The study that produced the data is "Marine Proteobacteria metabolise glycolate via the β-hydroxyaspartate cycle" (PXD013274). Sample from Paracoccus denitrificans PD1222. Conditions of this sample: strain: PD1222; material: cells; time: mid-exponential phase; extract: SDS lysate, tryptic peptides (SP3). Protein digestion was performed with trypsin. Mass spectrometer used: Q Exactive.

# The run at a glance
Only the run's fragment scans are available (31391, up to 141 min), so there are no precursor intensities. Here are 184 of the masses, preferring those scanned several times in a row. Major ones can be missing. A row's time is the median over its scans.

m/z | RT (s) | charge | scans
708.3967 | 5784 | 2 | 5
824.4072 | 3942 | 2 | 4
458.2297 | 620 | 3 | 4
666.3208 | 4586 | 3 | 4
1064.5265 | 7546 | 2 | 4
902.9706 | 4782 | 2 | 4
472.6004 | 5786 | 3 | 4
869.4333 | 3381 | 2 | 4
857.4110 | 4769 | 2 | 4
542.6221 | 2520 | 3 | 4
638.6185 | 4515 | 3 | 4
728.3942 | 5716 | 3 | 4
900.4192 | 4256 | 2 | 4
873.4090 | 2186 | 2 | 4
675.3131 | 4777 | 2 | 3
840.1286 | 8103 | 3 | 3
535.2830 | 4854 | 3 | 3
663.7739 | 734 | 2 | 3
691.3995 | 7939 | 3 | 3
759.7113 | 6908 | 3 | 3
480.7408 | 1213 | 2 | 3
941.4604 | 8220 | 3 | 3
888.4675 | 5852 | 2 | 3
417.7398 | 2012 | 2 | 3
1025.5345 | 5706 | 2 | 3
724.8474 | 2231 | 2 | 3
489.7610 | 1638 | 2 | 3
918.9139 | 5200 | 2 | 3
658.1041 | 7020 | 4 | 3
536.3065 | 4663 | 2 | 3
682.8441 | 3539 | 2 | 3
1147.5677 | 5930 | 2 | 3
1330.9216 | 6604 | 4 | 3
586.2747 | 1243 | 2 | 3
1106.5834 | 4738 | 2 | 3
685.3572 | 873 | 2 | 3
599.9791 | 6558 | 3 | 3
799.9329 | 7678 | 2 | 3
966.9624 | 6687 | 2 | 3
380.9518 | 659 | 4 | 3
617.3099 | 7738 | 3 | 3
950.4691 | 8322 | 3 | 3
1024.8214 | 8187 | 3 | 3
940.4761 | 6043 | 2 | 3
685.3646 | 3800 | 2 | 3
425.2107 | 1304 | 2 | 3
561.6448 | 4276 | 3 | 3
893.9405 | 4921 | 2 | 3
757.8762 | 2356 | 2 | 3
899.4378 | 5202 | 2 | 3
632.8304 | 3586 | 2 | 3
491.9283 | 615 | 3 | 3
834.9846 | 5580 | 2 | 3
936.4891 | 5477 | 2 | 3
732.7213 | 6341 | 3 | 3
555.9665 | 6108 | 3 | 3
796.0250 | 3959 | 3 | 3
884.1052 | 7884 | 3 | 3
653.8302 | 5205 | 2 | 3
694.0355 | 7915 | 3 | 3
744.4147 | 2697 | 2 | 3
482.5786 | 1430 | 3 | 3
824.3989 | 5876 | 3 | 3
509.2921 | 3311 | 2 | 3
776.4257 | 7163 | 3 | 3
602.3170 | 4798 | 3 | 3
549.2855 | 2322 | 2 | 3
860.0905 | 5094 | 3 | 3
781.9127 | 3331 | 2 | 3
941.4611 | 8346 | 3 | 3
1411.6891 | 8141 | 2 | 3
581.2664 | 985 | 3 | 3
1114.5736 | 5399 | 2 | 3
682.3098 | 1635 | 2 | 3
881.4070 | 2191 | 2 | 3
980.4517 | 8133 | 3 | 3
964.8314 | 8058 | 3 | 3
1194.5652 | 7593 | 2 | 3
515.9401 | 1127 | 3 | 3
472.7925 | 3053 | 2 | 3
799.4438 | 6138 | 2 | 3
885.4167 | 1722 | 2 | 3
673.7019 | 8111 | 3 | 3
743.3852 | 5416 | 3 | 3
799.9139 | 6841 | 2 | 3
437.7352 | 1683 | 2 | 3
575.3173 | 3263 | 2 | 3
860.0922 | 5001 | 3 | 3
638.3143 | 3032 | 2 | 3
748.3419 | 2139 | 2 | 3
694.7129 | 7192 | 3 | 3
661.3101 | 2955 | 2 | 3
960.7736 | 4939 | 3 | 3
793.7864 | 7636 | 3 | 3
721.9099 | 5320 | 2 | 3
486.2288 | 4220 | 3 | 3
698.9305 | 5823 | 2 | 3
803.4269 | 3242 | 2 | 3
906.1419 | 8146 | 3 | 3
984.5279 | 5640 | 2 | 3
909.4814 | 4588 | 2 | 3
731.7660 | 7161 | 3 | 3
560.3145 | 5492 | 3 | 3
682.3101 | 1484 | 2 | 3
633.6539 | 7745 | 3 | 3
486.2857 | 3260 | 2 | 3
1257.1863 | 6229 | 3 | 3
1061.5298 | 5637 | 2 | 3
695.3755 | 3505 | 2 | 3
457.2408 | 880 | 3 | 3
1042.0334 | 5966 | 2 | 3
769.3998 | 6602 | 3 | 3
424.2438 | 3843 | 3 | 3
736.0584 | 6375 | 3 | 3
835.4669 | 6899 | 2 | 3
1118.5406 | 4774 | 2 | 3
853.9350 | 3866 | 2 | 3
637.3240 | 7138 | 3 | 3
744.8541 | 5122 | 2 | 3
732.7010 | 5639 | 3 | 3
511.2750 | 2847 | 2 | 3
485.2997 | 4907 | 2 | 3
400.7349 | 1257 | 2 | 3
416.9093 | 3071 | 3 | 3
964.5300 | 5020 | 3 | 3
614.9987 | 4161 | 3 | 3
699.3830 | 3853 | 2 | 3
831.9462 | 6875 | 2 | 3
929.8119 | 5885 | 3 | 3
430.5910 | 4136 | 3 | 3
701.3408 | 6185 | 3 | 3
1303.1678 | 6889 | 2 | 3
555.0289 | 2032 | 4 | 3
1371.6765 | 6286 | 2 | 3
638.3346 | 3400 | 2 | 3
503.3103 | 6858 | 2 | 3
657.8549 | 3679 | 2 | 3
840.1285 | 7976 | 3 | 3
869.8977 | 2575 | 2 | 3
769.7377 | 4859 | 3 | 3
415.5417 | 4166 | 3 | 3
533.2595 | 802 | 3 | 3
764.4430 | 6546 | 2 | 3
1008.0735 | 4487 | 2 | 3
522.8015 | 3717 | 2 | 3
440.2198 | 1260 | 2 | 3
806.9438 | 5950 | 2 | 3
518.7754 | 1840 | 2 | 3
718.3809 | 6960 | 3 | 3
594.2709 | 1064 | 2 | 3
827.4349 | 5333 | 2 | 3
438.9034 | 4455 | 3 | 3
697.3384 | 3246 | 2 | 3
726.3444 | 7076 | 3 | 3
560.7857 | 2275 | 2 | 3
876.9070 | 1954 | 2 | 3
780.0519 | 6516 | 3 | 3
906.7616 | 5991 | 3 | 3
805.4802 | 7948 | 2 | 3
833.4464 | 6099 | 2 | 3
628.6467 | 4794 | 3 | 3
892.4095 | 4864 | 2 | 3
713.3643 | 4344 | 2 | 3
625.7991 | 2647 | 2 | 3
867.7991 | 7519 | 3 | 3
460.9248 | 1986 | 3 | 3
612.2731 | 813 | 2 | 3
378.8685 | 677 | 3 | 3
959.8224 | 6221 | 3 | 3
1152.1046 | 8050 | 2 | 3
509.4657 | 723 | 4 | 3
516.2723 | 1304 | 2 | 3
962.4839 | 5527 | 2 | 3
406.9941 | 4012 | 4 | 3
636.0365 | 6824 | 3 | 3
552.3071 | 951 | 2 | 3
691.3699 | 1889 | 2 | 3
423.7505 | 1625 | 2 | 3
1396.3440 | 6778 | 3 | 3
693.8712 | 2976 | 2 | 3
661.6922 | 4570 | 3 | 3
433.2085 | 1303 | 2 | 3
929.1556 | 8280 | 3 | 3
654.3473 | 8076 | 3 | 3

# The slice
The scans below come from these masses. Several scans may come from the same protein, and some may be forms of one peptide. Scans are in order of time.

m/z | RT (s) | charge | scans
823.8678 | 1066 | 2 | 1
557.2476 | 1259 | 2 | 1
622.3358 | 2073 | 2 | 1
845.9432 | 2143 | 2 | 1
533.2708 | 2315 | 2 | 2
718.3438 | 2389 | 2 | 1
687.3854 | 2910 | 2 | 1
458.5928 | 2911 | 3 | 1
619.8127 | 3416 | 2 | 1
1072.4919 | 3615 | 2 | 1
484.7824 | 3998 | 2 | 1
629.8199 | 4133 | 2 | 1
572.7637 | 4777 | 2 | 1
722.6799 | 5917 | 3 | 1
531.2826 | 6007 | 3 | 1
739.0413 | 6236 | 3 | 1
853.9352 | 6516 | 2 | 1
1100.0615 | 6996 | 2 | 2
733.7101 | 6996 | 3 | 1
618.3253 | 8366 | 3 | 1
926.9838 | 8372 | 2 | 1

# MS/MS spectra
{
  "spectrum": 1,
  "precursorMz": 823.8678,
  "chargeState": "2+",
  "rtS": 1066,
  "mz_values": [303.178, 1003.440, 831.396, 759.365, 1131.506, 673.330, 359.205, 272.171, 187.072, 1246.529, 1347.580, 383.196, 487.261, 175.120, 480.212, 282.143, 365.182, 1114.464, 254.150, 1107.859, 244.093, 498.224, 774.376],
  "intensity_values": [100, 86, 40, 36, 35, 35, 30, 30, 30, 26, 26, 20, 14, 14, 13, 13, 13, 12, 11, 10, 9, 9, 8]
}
Top candidate: EGLTDQGDGTGEQSPR
Estimated confidence: high
From: FxsA cytoplasmic membrane protein (Pden_2785, A1B5S5)
Fragment matches: y1 175.120, b2 187.072, int. DQ 244.093, y2 272.171, b3-H2O 282.143, y3 359.205, b4-H2O 383.196, y4 487.261, b5-H2O 498.224, y6 673.330, y7 774.376, y8 831.396, y10 1003.440, y11 1131.506, y12 1246.529, y13 1347.580

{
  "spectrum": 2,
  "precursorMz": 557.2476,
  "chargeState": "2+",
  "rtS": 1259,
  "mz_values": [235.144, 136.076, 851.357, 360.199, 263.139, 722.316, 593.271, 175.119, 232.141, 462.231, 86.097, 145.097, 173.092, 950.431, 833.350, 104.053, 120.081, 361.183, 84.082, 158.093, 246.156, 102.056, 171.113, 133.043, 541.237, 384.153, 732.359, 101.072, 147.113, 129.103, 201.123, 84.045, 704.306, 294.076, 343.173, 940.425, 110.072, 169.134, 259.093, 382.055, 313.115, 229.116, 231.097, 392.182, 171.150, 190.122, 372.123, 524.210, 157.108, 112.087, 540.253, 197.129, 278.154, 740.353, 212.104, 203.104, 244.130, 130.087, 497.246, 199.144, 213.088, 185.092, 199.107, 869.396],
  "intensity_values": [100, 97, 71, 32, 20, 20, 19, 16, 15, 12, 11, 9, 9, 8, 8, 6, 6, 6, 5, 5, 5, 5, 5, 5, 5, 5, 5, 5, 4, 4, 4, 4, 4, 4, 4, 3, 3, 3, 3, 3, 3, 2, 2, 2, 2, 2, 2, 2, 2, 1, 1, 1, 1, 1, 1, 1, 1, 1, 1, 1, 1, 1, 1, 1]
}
Top candidate: YVEEMTEGR
Estimated confidence: high
From: TRAP dicarboxylate transporter-DctP subunit (Pden_0193, A1AYG5)
Fragment matches: immonium E-H2O 84.045, immonium E 102.056, immonium M 104.053, immonium R-NH3 112.087, immonium Y 136.076, y1-H2O 157.108, y1-NH3 158.093, y1 175.119, int. TE-CO 203.104, int. TE-H2O 213.088, int. TE 231.097, y2 232.141, a2 235.144, int. EE 259.093, b2 263.139, y3-H2O 343.173, y3 361.183, b3 392.182, y4 462.231, y5 593.271, y6-H2O 704.306, y6 722.316, y7-H2O 833.350, y7 851.357, y8 950.431

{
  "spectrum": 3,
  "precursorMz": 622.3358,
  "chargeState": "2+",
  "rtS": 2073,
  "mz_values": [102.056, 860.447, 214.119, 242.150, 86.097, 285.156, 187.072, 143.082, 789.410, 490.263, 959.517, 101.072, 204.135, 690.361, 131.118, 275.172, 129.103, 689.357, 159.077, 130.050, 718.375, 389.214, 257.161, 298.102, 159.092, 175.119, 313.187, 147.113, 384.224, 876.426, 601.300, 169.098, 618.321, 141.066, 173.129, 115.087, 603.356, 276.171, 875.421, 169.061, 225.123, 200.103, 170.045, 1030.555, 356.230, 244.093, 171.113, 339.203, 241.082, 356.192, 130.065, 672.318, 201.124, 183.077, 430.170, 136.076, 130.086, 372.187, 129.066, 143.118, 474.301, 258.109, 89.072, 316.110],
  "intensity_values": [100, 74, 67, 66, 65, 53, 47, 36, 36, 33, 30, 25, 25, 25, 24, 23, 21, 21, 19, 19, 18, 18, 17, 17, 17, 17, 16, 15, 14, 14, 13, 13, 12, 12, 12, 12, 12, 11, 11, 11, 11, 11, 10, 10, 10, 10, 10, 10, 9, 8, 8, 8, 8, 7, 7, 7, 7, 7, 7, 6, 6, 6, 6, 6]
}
Top candidate: AAAAVAADEVVTR
Estimated confidence: high
From: TRAP dicarboxylate transporter-DctP subunit (Pden_0193, A1AYG5)
Fragment matches: immonium E 102.056, a2 115.087, b2 143.082, y1 175.119, b3 214.119, a4 257.161, int. AAD 258.109, b4 285.156, int. AAAV 313.187, a5 356.230, b5 384.224, y4 474.301, y6 718.375, y7 789.410, y8 860.447, y9 959.517, y10 1030.555
Apparently also in the isolation window: LQWDQGEEGEAQTNAGK, 3+, precursor 620.95. Ions: y1 147.113, y2 204.135, b2 242.150, y3 275.172, y4 389.214, y5 490.263, y6 618.321, y7 689.357, y9 875.421

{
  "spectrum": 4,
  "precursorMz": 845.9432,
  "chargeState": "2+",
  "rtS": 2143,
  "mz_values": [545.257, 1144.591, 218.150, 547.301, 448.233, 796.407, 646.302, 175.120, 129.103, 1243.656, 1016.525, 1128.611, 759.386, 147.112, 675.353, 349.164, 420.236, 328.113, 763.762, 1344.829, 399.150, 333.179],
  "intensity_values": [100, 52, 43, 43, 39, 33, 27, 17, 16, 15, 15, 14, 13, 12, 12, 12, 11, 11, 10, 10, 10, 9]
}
Top candidate: VPGGHVGAGTVLTPDDAK
Estimated confidence: high
From: 2-dehydro-3-deoxy-phosphogluconate aldolase (Pden_1245, A1B1F6)
Fragment matches: y1-H2O 129.103, y1 147.112, y2 218.150, int. PDD 328.113, y3 333.179, int. PGGH 349.164, int. PDDA 399.150, a5 420.236, b5 448.233, y5 545.257, b6 547.301, y6 646.302, b8 675.353, y7 759.386, y17++ 796.407, y10 1016.525, b13-H2O 1128.611, y12 1144.591, b14 1243.656

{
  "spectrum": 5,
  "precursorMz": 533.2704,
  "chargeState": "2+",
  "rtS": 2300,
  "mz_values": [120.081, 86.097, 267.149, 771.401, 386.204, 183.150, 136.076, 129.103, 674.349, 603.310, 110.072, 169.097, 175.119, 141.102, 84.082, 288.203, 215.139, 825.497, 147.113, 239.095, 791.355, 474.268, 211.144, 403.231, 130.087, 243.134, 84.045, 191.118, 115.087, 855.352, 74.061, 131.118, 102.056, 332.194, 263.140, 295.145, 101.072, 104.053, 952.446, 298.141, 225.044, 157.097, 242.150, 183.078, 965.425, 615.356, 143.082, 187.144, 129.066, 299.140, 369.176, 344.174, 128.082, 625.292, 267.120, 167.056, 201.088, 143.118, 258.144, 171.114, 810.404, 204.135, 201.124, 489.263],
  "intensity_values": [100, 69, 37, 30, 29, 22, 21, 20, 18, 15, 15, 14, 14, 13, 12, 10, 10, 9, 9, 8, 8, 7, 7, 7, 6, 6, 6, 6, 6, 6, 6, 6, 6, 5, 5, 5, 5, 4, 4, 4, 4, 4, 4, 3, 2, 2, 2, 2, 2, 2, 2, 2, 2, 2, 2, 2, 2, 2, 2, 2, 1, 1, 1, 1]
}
Top candidate: FFPAEAAGGAK
Estimated confidence: high
From: 2-dehydro-3-deoxy-phosphogluconate aldolase (Pden_1245, A1B1F6)
Fragment matches: immonium E-H2O 84.045, immonium K-NH3 84.082, int. AG-CO 101.072, immonium E 102.056, int. AA-CO 115.087, immonium F 120.081, int. AG 129.066, y1-H2O 129.103, y1-NH3 130.087, int. PA-CO 141.102, int. AA 143.082, y1 147.113, int. PA 169.097, int. AE-H2O 183.078, int. AE 201.088, y2-NH3 201.124, y3-NH3 258.144, a2 267.149, b2 295.145, int. PAE 298.141, y4 332.194, int. PAEA 369.176, y9++ 386.204, y5 403.231, y6 474.268, y7 603.310, y8 674.349, y9 771.401

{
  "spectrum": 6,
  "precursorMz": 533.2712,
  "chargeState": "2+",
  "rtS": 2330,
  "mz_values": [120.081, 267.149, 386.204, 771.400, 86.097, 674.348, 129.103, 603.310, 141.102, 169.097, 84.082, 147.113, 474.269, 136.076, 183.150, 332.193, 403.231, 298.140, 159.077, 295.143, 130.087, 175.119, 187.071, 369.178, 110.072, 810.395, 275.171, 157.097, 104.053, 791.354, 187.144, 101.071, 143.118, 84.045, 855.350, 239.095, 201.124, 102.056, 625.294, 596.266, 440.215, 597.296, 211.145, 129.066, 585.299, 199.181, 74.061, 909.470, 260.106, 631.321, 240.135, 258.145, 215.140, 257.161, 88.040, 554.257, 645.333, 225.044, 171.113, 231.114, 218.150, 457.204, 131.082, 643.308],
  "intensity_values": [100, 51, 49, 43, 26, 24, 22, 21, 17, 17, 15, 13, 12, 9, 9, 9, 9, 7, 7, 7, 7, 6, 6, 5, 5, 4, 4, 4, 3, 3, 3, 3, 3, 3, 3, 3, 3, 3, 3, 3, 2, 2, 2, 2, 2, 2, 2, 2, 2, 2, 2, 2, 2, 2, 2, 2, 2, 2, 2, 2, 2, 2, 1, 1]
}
Same precursor as scan 5. The peaks in common include that scan's y1, y4, y5, y6, y7, y8, y9 and y9++.
Top candidate: FFPAEAAGGAK
Estimated confidence: high
From: 2-dehydro-3-deoxy-phosphogluconate aldolase (Pden_1245, A1B1F6)
Fragment matches: immonium E-H2O 84.045, immonium K-NH3 84.082, int. AG-CO 101.071, immonium E 102.056, immonium F 120.081, int. AG 129.066, y1-H2O 129.103, y1-NH3 130.087, int. PA-CO 141.102, y1 147.113, int. PA 169.097, y2-NH3 201.124, y2 218.150, y3-H2O 257.161, y3-NH3 258.145, a2 267.149, y3 275.171, b2 295.143, int. PAE 298.140, y4 332.193, int. PAEA 369.178, y9++ 386.204, y5 403.231, int. PAEAA 440.215, y6 474.269, y7-H2O 585.299, y7 603.310, y8 674.348, y9 771.400

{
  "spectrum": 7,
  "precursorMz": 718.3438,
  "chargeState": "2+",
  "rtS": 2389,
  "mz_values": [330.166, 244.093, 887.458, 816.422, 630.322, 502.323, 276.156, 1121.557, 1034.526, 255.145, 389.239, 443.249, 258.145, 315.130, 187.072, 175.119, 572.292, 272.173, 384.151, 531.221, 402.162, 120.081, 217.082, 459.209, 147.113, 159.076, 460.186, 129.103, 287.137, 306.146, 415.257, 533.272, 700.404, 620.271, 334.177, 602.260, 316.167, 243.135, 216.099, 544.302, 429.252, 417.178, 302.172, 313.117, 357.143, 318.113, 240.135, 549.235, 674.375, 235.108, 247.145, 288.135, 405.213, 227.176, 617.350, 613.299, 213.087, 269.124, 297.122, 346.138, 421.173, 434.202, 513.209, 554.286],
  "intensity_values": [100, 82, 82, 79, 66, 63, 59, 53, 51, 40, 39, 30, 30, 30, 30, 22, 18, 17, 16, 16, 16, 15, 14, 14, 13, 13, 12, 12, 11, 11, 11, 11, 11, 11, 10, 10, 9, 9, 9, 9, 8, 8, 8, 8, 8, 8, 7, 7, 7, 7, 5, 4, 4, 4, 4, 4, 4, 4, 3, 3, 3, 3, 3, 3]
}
Top candidate: DAGASFAVSPGATER
Estimated confidence: high
From: 2-dehydro-3-deoxy-phosphogluconate aldolase (Pden_1245, A1B1F6)
Fragment matches: immonium F 120.081, a2 159.076, y1 175.119, b2 187.072, a3 216.099, int. SF 235.108, int. AVS-H2O 240.135, b3 244.093, int. AVS 258.145, y2-NH3 287.137, int. ASF-H2O 288.135, b4-H2O 297.122, int. ASF 306.146, b4 315.130, b5-H2O 384.151, b5 402.162, y3 405.213, b6-H2O 531.221, y5 533.272, b6 549.235, b7-H2O 602.260, y6-NH3 613.299, b7 620.271, y6 630.322, y8 816.422, y9 887.458, y10 1034.526, y11 1121.557

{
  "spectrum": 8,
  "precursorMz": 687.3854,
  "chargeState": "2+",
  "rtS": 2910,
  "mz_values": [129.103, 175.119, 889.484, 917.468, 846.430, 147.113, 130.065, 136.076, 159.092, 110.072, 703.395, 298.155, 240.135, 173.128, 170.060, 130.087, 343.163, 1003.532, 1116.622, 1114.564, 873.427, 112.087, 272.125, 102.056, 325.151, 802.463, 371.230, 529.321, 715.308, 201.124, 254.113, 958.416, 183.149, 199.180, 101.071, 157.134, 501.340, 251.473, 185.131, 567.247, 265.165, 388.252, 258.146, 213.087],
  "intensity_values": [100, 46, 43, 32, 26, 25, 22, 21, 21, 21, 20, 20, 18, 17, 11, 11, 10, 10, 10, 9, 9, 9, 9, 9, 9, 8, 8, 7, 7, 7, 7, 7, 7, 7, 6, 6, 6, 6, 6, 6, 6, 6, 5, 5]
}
Top candidate: KEINSVSDLAGLK
Estimated confidence: high
From: TRAP dicarboxylate transporter-DctP subunit (Pden_0193, A1AYG5)
Fragment matches: immonium E 102.056, y1-H2O 129.103, y1-NH3 130.087, y1 147.113, b2-H2O 240.135, b2 258.146, b3 371.230, y4 388.252, y5 501.340, y7 703.395, y8 802.463, b8 873.427, y9 889.484, y10 1003.532, b11 1114.564, y11 1116.622

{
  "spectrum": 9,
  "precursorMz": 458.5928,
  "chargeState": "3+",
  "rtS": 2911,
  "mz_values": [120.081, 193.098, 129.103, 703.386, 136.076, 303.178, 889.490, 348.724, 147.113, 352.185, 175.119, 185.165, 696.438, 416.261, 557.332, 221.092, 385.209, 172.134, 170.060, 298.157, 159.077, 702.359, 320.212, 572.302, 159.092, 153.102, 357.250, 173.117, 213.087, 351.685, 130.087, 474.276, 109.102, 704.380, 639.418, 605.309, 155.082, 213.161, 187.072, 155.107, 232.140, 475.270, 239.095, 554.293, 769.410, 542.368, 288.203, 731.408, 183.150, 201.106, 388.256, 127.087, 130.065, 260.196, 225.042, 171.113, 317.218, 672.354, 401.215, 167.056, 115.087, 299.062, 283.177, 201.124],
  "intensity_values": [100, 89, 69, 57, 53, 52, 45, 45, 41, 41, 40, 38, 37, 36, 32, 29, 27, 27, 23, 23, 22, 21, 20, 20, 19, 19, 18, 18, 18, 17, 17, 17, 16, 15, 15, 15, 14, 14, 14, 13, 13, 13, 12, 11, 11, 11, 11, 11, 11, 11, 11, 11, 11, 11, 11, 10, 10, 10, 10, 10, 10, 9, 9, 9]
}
The same neutral mass as scan 8, in a different charge state and at about the same time. The peaks in common include scan 8's y1, y4, y7 and y9.
Top candidate: KEINSVSDLAGLK
Estimated confidence: fairly high
From: TRAP dicarboxylate transporter-DctP subunit (Pden_0193, A1AYG5)
Fragment matches: y1-H2O 129.103, y1-NH3 130.087, y1 147.113, y2 260.196, y3 317.218, y4 388.256, b5-H2O 554.293, b5 572.302, y7 703.386, y9 889.490

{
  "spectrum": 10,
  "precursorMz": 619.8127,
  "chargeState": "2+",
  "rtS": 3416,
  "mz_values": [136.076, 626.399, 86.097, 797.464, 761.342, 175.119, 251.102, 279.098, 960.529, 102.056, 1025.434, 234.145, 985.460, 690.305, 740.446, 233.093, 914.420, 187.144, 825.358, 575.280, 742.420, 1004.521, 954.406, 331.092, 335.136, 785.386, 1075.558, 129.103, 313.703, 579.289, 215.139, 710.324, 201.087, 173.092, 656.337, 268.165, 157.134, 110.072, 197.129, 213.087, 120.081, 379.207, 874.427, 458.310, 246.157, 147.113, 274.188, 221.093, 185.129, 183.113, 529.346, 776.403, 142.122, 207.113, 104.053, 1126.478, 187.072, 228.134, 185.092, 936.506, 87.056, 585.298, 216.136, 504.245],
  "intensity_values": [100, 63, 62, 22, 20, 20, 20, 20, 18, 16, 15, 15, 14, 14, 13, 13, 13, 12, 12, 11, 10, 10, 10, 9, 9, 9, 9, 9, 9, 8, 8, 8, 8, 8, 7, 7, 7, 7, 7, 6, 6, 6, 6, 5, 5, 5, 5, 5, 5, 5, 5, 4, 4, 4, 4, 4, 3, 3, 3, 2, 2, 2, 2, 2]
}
Top candidate: YDYGNPAALVR
Estimated confidence: high
From: TRAP dicarboxylate transporter-DctP subunit (Pden_0193, A1AYG5)
Fragment matches: immonium L/I 86.097, immonium N 87.056, immonium Y 136.076, int. AL-CO 157.134, y1 175.119, int. AL 185.129, int. YG 221.093, a2 251.102, y2 274.188, b2 279.098, y6++ 313.703, int. YGN 335.136, y4 458.310, y5 529.346, y6 626.399, y7 740.446, y8 797.464, y9 960.529, y10 1075.558
Apparently also in the isolation window: LTAEDMAEFGR, 2+, precursor 620.29. Ions: b2 215.139, y3 379.207, y5 579.289, y7 825.358, y8 954.406, y9 1025.434, y10 1126.478

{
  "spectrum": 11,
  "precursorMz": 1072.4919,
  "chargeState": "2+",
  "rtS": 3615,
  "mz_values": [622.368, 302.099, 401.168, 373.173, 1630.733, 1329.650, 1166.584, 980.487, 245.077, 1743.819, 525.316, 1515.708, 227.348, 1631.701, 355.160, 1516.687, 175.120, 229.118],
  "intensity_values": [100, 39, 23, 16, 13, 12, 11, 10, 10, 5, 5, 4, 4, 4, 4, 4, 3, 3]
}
Top candidate: DEGVIDGEYSVQDDPPGPVR
Estimated confidence: high
From: FxsA cytoplasmic membrane protein (Pden_2785, A1B5S5)
Fragment matches: y1 175.120, int. ID 229.118, b2 245.077, b3 302.099, a4 373.173, b4 401.168, y5 525.316, y6 622.368, y9 980.487, y11 1166.584, y12 1329.650, y14 1515.708, y15 1630.733, y16 1743.819

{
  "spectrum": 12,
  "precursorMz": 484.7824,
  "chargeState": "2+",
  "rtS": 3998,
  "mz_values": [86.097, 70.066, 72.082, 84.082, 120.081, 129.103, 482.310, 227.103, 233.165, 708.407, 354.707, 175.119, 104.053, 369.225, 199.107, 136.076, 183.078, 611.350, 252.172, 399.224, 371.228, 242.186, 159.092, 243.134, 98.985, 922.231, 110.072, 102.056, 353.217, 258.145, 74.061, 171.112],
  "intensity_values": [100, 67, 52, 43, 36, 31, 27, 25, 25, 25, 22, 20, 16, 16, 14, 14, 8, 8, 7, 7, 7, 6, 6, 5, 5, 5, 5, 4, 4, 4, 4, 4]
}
Top candidate: LFPELPPR
Estimated confidence: high
From: Glycosyl transferase, family 2 (Pden_0844, A1B0B2)
Fragment matches: immonium P 70.066, immonium L/I 86.097, immonium E 102.056, immonium F 120.081, y1 175.119, int. PE-CO 199.107, int. PE 227.103, a2 233.165, int. EL 243.134, y6++ 354.707, y3 369.225, y4 482.310, y5 611.350, y6 708.407

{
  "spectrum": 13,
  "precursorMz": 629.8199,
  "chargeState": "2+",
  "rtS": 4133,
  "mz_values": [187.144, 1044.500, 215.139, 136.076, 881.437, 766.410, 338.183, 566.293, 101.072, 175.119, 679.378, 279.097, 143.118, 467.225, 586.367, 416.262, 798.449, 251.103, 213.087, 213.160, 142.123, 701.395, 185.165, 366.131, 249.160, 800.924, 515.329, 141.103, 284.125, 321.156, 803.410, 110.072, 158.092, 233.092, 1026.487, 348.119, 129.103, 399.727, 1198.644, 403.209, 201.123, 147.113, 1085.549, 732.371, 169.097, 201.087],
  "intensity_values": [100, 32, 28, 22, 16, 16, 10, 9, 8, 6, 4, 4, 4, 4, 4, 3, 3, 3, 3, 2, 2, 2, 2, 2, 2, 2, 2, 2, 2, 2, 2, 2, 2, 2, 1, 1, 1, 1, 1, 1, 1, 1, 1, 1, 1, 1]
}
Top candidate: TLYDSIVEYR
Estimated confidence: high
From: TRAP dicarboxylate transporter-DctP subunit (Pden_0193, A1AYG5)
Fragment matches: immonium Y 136.076, y1-NH3 158.092, y1 175.119, int. IV-CO 185.165, a2 187.144, int. SI 201.123, int. IV 213.160, b2 215.139, int. YD-CO 251.103, int. YD 279.097, y2-NH3 321.156, y2 338.183, int. YDS-H2O 348.119, int. YDS 366.131, y3 467.225, y4 566.293, y5 679.378, y6 766.410, y7 881.437, y8-H2O 1026.487, y8 1044.500

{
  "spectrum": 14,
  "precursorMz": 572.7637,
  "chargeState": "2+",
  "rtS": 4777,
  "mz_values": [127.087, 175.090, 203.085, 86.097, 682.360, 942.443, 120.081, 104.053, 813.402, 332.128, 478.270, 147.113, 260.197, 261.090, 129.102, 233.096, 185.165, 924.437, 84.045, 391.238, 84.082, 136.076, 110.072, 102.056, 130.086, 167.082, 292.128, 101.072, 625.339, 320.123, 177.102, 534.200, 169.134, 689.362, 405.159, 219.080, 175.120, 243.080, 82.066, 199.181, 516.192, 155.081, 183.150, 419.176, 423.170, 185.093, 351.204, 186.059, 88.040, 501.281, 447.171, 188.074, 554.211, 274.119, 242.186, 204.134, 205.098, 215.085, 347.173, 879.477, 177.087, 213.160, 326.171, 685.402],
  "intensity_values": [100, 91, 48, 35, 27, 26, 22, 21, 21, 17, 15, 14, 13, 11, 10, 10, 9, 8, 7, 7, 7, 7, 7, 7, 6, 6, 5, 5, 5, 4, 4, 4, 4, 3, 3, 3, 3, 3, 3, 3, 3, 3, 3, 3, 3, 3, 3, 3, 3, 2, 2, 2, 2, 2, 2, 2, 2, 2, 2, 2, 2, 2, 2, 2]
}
Top candidate: AMEMGFSMLK
Estimated confidence: high
From: 2-dehydro-3-deoxy-phosphogluconate aldolase (Pden_1245, A1B1F6)
Fragment matches: immonium E-H2O 84.045, immonium K-NH3 84.082, immonium L/I 86.097, immonium E 102.056, immonium M 104.053, immonium F 120.081, y1-H2O 129.102, y1-NH3 130.086, y1 147.113, a2 175.090, int. GF-CO 177.102, b2 203.085, int. GF 205.098, int. SM 219.080, int. ME-CO 233.096, y2-H2O 242.186, int. ME-H2O 243.080, y2 260.197, int. ME 261.090, int. GFS-H2O 274.119, int. GFS 292.128, b3 332.128, y3 391.238, int. MGFS 423.170, y4 478.270, y5 625.339, y6 682.360, y7 813.402, y8-H2O 924.437, y8 942.443

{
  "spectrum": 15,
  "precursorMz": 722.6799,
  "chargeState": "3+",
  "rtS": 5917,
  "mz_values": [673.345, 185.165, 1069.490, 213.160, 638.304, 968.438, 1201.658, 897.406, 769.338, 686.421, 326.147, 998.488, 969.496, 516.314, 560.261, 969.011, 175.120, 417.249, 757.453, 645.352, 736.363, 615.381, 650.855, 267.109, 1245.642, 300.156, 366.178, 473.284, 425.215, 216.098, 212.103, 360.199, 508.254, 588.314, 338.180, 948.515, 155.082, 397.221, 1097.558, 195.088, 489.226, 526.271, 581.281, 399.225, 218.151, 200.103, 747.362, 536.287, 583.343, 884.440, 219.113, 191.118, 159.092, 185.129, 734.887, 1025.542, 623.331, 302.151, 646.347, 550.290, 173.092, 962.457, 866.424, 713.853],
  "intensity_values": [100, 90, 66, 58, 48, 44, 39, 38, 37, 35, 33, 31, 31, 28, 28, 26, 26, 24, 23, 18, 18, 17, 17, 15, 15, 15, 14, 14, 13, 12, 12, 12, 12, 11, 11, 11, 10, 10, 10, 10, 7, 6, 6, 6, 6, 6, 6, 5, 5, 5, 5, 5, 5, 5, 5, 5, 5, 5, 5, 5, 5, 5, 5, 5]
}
Top candidate: HGFFALPGGNVTAQMGGWYR
Estimated confidence: high
From: TRAP dicarboxylate transporter-DctP subunit (Pden_0193, A1AYG5)
Fragment matches: immonium W 159.092, y1 175.120, b2 195.088, int. PGG 212.103, int. PGGN 326.147, y2 338.180, int. FFA 366.178, int. PGGNV 425.215, b4 489.226, b5 560.261, y4 581.281, y5 638.304, a6 645.352, b6 673.345, y14++ 747.362, y6 769.338, b9-H2O 866.424, b9 884.440, y7 897.406, y8 968.438, b10 998.488, y9 1069.490, b11 1097.558

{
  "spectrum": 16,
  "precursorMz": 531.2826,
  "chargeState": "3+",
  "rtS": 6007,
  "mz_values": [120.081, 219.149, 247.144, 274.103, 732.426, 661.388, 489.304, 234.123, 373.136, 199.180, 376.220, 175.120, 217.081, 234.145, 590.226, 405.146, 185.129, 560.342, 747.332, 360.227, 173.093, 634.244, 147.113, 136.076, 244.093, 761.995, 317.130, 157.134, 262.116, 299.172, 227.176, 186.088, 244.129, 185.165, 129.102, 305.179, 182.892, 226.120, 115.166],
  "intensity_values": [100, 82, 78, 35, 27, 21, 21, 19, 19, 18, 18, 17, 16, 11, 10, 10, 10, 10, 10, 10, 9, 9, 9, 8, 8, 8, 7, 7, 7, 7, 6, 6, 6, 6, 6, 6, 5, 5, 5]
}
Top candidate: NFNEEIIATALAASK
Estimated confidence: high
From: TRAP dicarboxylate transporter-DctP subunit (Pden_0193, A1AYG5)
Fragment matches: immonium F 120.081, y1-H2O 129.102, y1 147.113, int. ATA-H2O 226.120, a2 234.123, y2 234.145, int. ATA 244.129, b2 262.116, y3 305.179, int. NEE 373.136, y4 376.220, y5 489.304, y6 560.342, b5 634.244, y7 661.388, y8 732.426, b6 747.332

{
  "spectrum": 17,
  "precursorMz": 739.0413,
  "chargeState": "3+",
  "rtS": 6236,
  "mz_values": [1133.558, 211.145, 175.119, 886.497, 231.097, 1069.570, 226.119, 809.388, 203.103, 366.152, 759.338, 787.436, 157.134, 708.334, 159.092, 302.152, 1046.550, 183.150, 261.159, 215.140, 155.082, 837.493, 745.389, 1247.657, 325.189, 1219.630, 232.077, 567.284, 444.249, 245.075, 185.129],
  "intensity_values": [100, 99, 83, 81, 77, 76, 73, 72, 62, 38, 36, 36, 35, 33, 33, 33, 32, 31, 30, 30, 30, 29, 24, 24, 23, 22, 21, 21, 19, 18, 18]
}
Top candidate: AC[Carbamidomethyl]EDIGLPLLPGAVTASEVM[Oxidation]R
Estimated confidence: fairly high
From: 2-dehydro-3-deoxy-phosphogluconate aldolase (Pden_1245, A1B1F6)
Fragment matches: y1 175.119, int. PGA 226.119, b2 232.077, int. PGAV 325.189, y11++ 567.284, y6 708.334, y7-CH4SO 745.389, b7 759.338, y7 809.388, y11-CH4SO 1069.570, y11 1133.558

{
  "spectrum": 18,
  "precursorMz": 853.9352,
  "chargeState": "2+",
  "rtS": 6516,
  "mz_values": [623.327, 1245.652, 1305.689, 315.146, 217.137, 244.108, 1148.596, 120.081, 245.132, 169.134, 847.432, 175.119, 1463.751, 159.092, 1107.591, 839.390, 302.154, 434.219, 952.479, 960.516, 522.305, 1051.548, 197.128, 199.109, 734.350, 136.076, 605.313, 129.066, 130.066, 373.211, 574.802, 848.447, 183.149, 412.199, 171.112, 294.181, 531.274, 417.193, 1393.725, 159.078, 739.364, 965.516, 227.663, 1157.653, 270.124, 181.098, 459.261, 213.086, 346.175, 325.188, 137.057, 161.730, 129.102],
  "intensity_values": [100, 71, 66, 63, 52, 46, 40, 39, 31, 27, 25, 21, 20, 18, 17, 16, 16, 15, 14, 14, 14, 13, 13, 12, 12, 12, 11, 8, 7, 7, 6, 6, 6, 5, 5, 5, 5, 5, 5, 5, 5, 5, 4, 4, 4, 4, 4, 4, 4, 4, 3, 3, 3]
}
Top candidate: WGAFPPVISDDTFVR
Estimated confidence: fairly high
From: Glycosyl transferase, family 2 (Pden_0844, A1B0B2)
Fragment matches: immonium F 120.081, int. GA 129.066, immonium W 159.092, int. PV-CO 169.134, y1 175.119, int. PV 197.128, b2 244.108, int. PPV 294.181, b3 315.146, y4 522.305, y10++ 574.802, y11++ 623.327, y6-H2O 734.350, y7 839.390, y8 952.479, y9 1051.548, y10 1148.596, y11 1245.652, y13 1463.751

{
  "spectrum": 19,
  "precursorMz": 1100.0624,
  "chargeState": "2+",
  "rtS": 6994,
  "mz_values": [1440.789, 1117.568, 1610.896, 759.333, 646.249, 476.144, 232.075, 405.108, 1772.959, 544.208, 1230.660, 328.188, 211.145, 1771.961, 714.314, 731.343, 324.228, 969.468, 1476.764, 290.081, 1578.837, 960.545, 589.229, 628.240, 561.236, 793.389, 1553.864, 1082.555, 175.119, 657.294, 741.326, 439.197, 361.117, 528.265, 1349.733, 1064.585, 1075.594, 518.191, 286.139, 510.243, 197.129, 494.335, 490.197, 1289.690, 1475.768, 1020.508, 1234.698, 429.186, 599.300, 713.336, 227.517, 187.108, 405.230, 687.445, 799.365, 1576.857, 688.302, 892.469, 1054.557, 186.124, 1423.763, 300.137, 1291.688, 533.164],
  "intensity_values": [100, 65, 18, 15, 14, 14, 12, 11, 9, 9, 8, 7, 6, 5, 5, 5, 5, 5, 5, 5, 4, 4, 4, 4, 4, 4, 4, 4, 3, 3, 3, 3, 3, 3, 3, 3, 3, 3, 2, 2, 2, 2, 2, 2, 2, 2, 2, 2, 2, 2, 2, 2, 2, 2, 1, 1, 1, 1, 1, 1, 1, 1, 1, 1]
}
Against scan 17, this peptide measures about 15.99 Da lighter. Shared peaks include scan 17's b2, b7 and y1. Shifted by that mass: scan 17's y7 to 793.389, y11 to 1117.568.
Top candidate: AC[Carbamidomethyl]EDIGLPLLPGAVTASEVMR
Estimated confidence: high
From: 2-dehydro-3-deoxy-phosphogluconate aldolase (Pden_1245, A1B1F6)
Fragment matches: y1 175.119, int. LP 211.145, b2 232.075, int. DIG 286.139, int. C[Carbamidomethyl]E 290.081, int. LPL 324.228, b3 361.117, int. C[Carbamidomethyl]ED 405.108, y3 405.230, b4 476.144, int. C[Carbamidomethyl]EDI 518.191, a5 561.236, b5 589.229, b6-H2O 628.240, b6 646.249, a7 731.343, b7-H2O 741.326, b7 759.333, y7 793.389, b9 969.468, y10 1020.508, a10 1054.557, b10 1082.555, y11 1117.568, y12 1230.660, y14-NH3 1423.763, y14 1440.789, y15 1553.864, b16 1578.837, y16 1610.896

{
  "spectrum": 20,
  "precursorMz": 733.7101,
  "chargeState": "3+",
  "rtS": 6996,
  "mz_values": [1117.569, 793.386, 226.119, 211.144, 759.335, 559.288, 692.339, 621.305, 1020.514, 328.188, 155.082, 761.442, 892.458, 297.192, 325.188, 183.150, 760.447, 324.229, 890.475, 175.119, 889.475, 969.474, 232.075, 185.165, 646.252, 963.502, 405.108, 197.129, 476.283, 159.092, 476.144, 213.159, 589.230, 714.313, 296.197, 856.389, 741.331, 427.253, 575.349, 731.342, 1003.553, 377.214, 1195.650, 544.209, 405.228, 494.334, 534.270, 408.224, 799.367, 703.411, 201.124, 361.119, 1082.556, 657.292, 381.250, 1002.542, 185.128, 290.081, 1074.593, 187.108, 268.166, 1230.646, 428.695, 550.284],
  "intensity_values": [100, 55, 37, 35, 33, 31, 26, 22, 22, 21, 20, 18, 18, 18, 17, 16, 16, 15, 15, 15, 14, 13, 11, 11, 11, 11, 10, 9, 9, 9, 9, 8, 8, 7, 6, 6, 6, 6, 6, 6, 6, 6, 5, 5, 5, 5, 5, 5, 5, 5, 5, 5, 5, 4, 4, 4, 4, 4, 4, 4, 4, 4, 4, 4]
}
The same neutral mass as scan 19, at another charge and at about the same time. Shared peaks include scan 19's b9, b10, y1, y3, y7, y10, y11 and y12.
Top candidate: AC[Carbamidomethyl]EDIGLPLLPGAVTASEVMR
Estimated confidence: high
From: 2-dehydro-3-deoxy-phosphogluconate aldolase (Pden_1245, A1B1F6)
Fragment matches: int. PG 155.082, y1 175.119, int. LP-CO 183.150, int. VT 201.124, int. LP 211.144, int. PGA 226.119, b2 232.075, int. GLP 268.166, int. C[Carbamidomethyl]E 290.081, int. LPL 324.229, int. PGAV 325.188, b3 361.119, int. IGLP 381.250, int. C[Carbamidomethyl]ED 405.108, y3 405.228, b4 476.144, y4 534.270, y11-H2O++ 550.284, y11++ 559.288, b5 589.230, y5 621.305, b6 646.252, y6 692.339, a7 731.342, b7-H2O 741.331, b7 759.335, y7 793.386, b8 856.389, y8 892.458, y9 963.502, b9 969.474, y10 1020.514, b10 1082.556, y11 1117.569, y12 1230.646
Apparently also in the isolation window: LVDVPVVWSQALEGGAVVTTR, 3+, precursor 732.74. Ions: b2 213.159, b3 328.188, y3 377.214, b4 427.253, y4 476.283, y5 575.349, y7 703.411, y9 889.475

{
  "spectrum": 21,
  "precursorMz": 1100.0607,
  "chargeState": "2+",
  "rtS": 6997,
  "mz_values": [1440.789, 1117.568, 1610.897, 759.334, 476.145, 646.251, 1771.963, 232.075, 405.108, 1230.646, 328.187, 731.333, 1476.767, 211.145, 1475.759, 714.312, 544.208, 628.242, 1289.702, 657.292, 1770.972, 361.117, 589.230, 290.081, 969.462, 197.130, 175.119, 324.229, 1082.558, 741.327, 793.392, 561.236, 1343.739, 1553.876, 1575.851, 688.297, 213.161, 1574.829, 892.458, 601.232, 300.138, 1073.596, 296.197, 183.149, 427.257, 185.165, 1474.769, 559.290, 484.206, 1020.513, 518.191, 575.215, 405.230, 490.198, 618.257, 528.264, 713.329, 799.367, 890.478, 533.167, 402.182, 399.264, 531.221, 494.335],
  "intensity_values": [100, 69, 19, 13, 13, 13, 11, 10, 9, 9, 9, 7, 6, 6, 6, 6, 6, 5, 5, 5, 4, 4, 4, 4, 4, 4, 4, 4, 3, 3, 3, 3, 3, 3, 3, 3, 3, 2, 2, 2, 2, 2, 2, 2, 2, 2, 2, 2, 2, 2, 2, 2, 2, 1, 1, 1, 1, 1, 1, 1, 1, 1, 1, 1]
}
The same neutral mass as scan 20, in a different charge state and at about the same time. Shared peaks include that scan's y1, y3, y7, y8, y10, y11, y11++ and y12.
Top candidate: AC[Carbamidomethyl]EDIGLPLLPGAVTASEVMR
Estimated confidence: high
From: 2-dehydro-3-deoxy-phosphogluconate aldolase (Pden_1245, A1B1F6)
Fragment matches: y1 175.119, int. LP-CO 183.149, int. LP 211.145, b2 232.075, int. C[Carbamidomethyl]E 290.081, int. LPL 324.229, b3 361.117, int. C[Carbamidomethyl]ED 405.108, y3 405.230, b4 476.145, int. C[Carbamidomethyl]EDI 518.191, y11++ 559.290, a5 561.236, b5 589.230, a6 618.257, b6-H2O 628.242, b6 646.251, b7-H2O 741.327, b7 759.334, y7 793.392, y8 892.458, y10 1020.513, b10 1082.558, y11 1117.568, y12 1230.646, y13 1343.739, y14 1440.789, y15 1553.876, y16 1610.897
Apparently also in the isolation window: LVDVPVVWSQALEGGAVVTTR, 2+, precursor 1098.61. Ions: b2 213.161, b3 328.187, b4 427.257, y11 1073.596, y14 1474.769

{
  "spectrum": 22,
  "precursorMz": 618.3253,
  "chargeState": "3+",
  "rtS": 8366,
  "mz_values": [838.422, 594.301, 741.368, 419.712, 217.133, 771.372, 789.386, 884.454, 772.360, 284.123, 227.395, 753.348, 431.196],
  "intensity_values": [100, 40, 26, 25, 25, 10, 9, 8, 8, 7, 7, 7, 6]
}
Top candidate: DPAFSLGTLLPFGFNTR
Estimated confidence: fairly high
From: TRAP dicarboxylate transporter-DctP subunit (Pden_0193, A1AYG5)
Fragment matches: b3 284.123, y7++ 419.712, b4 431.196, y5 594.301, y6 741.368, b8-H2O 771.372, b8 789.386, y7 838.422, b9-H2O 884.454

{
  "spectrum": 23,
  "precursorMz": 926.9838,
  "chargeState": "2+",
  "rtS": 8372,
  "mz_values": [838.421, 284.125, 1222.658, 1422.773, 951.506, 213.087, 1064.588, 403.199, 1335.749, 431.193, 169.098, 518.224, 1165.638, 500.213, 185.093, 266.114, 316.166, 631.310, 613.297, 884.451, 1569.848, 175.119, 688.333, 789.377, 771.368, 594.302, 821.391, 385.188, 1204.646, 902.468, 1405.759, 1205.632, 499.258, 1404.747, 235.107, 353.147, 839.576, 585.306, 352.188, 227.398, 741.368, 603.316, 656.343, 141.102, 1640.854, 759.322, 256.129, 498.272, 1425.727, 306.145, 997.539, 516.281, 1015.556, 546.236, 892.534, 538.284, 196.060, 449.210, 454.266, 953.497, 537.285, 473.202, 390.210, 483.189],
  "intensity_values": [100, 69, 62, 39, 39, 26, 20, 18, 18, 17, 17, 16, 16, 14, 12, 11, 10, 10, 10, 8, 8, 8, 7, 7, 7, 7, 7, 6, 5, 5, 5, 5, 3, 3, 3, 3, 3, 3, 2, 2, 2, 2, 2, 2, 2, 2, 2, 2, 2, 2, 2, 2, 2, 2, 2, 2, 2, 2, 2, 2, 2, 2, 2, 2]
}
The same neutral mass as scan 22, at another charge and at about the same time. The peaks in common include that scan's b3, b4, b8, y5, y6 and y7.
Top candidate: DPAFSLGTLLPFGFNTR
Estimated confidence: high
From: TRAP dicarboxylate transporter-DctP subunit (Pden_0193, A1AYG5)
Fragment matches: int. PA-CO 141.102, int. PA 169.098, y1 175.119, a2 185.093, b2 213.087, int. FS 235.107, a3 256.129, b3-H2O 266.114, b3 284.125, int. AFS 306.145, int. PAF 316.166, y3 390.210, a4 403.199, b4 431.193, b5-H2O 500.213, int. PAFSL 516.281, b5 518.224, y4 537.285, y5 594.302, y11-NH3++ 603.316, b6-H2O 613.297, b6 631.310, b7 688.333, y6 741.368, b8-H2O 771.368, b8 789.377, y7-NH3 821.391, y7 838.421, b9-H2O 884.451, b9 902.468, y8 951.506, b10-H2O 997.539, b10 1015.556, y9 1064.588, y10 1165.638, y11-H2O 1204.646, y11-NH3 1205.632, y11 1222.658, y12 1335.749, y13-NH3 1405.759, y13 1422.773, y14 1569.848

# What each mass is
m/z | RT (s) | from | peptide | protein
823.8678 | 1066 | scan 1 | EGLTDQGDGTGEQSPR | FxsA cytoplasmic membrane protein (A1B5S5)
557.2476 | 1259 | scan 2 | YVEEMTEGR | TRAP dicarboxylate transporter-DctP subunit (A1AYG5)
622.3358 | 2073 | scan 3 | AAAAVAADEVVTR | TRAP dicarboxylate transporter-DctP subunit (A1AYG5)
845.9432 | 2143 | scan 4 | VPGGHVGAGTVLTPDDAK | 2-dehydro-3-deoxy-phosphogluconate aldolase (A1B1F6)
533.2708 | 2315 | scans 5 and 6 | FFPAEAAGGAK | 2-dehydro-3-deoxy-phosphogluconate aldolase (A1B1F6)
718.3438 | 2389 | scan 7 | DAGASFAVSPGATER | 2-dehydro-3-deoxy-phosphogluconate aldolase (A1B1F6)
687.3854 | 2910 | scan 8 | KEINSVSDLAGLK | TRAP dicarboxylate transporter-DctP subunit (A1AYG5)
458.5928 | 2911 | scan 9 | KEINSVSDLAGLK | TRAP dicarboxylate transporter-DctP subunit (A1AYG5)
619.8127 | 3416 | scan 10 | YDYGNPAALVR | TRAP dicarboxylate transporter-DctP subunit (A1AYG5)
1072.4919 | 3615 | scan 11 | DEGVIDGEYSVQDDPPGPVR | FxsA cytoplasmic membrane protein (A1B5S5)
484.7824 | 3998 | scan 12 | LFPELPPR | Glycosyl transferase, family 2 (A1B0B2)
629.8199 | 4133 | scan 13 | TLYDSIVEYR | TRAP dicarboxylate transporter-DctP subunit (A1AYG5)
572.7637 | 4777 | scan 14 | AMEMGFSMLK | 2-dehydro-3-deoxy-phosphogluconate aldolase (A1B1F6)
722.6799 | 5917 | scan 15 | HGFFALPGGNVTAQMGGWYR | TRAP dicarboxylate transporter-DctP subunit (A1AYG5)
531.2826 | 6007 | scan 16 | NFNEEIIATALAASK | TRAP dicarboxylate transporter-DctP subunit (A1AYG5)
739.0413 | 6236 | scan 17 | AC[Carbamidomethyl]EDIGLPLLPGAVTASEVM[Oxidation]R | 2-dehydro-3-deoxy-phosphogluconate aldolase (A1B1F6)
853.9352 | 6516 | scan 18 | WGAFPPVISDDTFVR | Glycosyl transferase, family 2 (A1B0B2)
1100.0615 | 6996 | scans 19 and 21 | AC[Carbamidomethyl]EDIGLPLLPGAVTASEVMR | 2-dehydro-3-deoxy-phosphogluconate aldolase (A1B1F6)
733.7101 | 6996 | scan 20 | AC[Carbamidomethyl]EDIGLPLLPGAVTASEVMR | 2-dehydro-3-deoxy-phosphogluconate aldolase (A1B1F6)
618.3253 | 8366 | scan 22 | DPAFSLGTLLPFGFNTR | TRAP dicarboxylate transporter-DctP subunit (A1AYG5)
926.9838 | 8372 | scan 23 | DPAFSLGTLLPFGFNTR | TRAP dicarboxylate transporter-DctP subunit (A1AYG5)

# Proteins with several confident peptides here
- Scans 1 and 11: 2 peptides of FxsA cytoplasmic membrane protein (Pden_2785, A1B5S5). These scans cover residues 148-183 of its 192 residues.
- Scans 2, 3, 8, 9, 10, 13, 15, 16, 22 and 23: 8 peptides of TRAP dicarboxylate transporter-DctP subunit (Pden_0193, A1AYG5). These scans cover residues 56-64, 104-120, 142-174, 266-289, 299-313 and 328-337 of its 362 residues.
- Scans 4, 5, 6, 7, 14, 17, 19, 20 and 21: 5 peptides of 2-dehydro-3-deoxy-phosphogluconate aldolase (Pden_1245, A1B1F6). These scans cover residues 65-82, 86-100 and 104-145 of its 212 residues.
- Scans 12 and 18: 2 peptides of Glycosyl transferase, family 2 (Pden_0844, A1B0B2). These scans cover residues 166-180 and 223-230 of its 275 residues.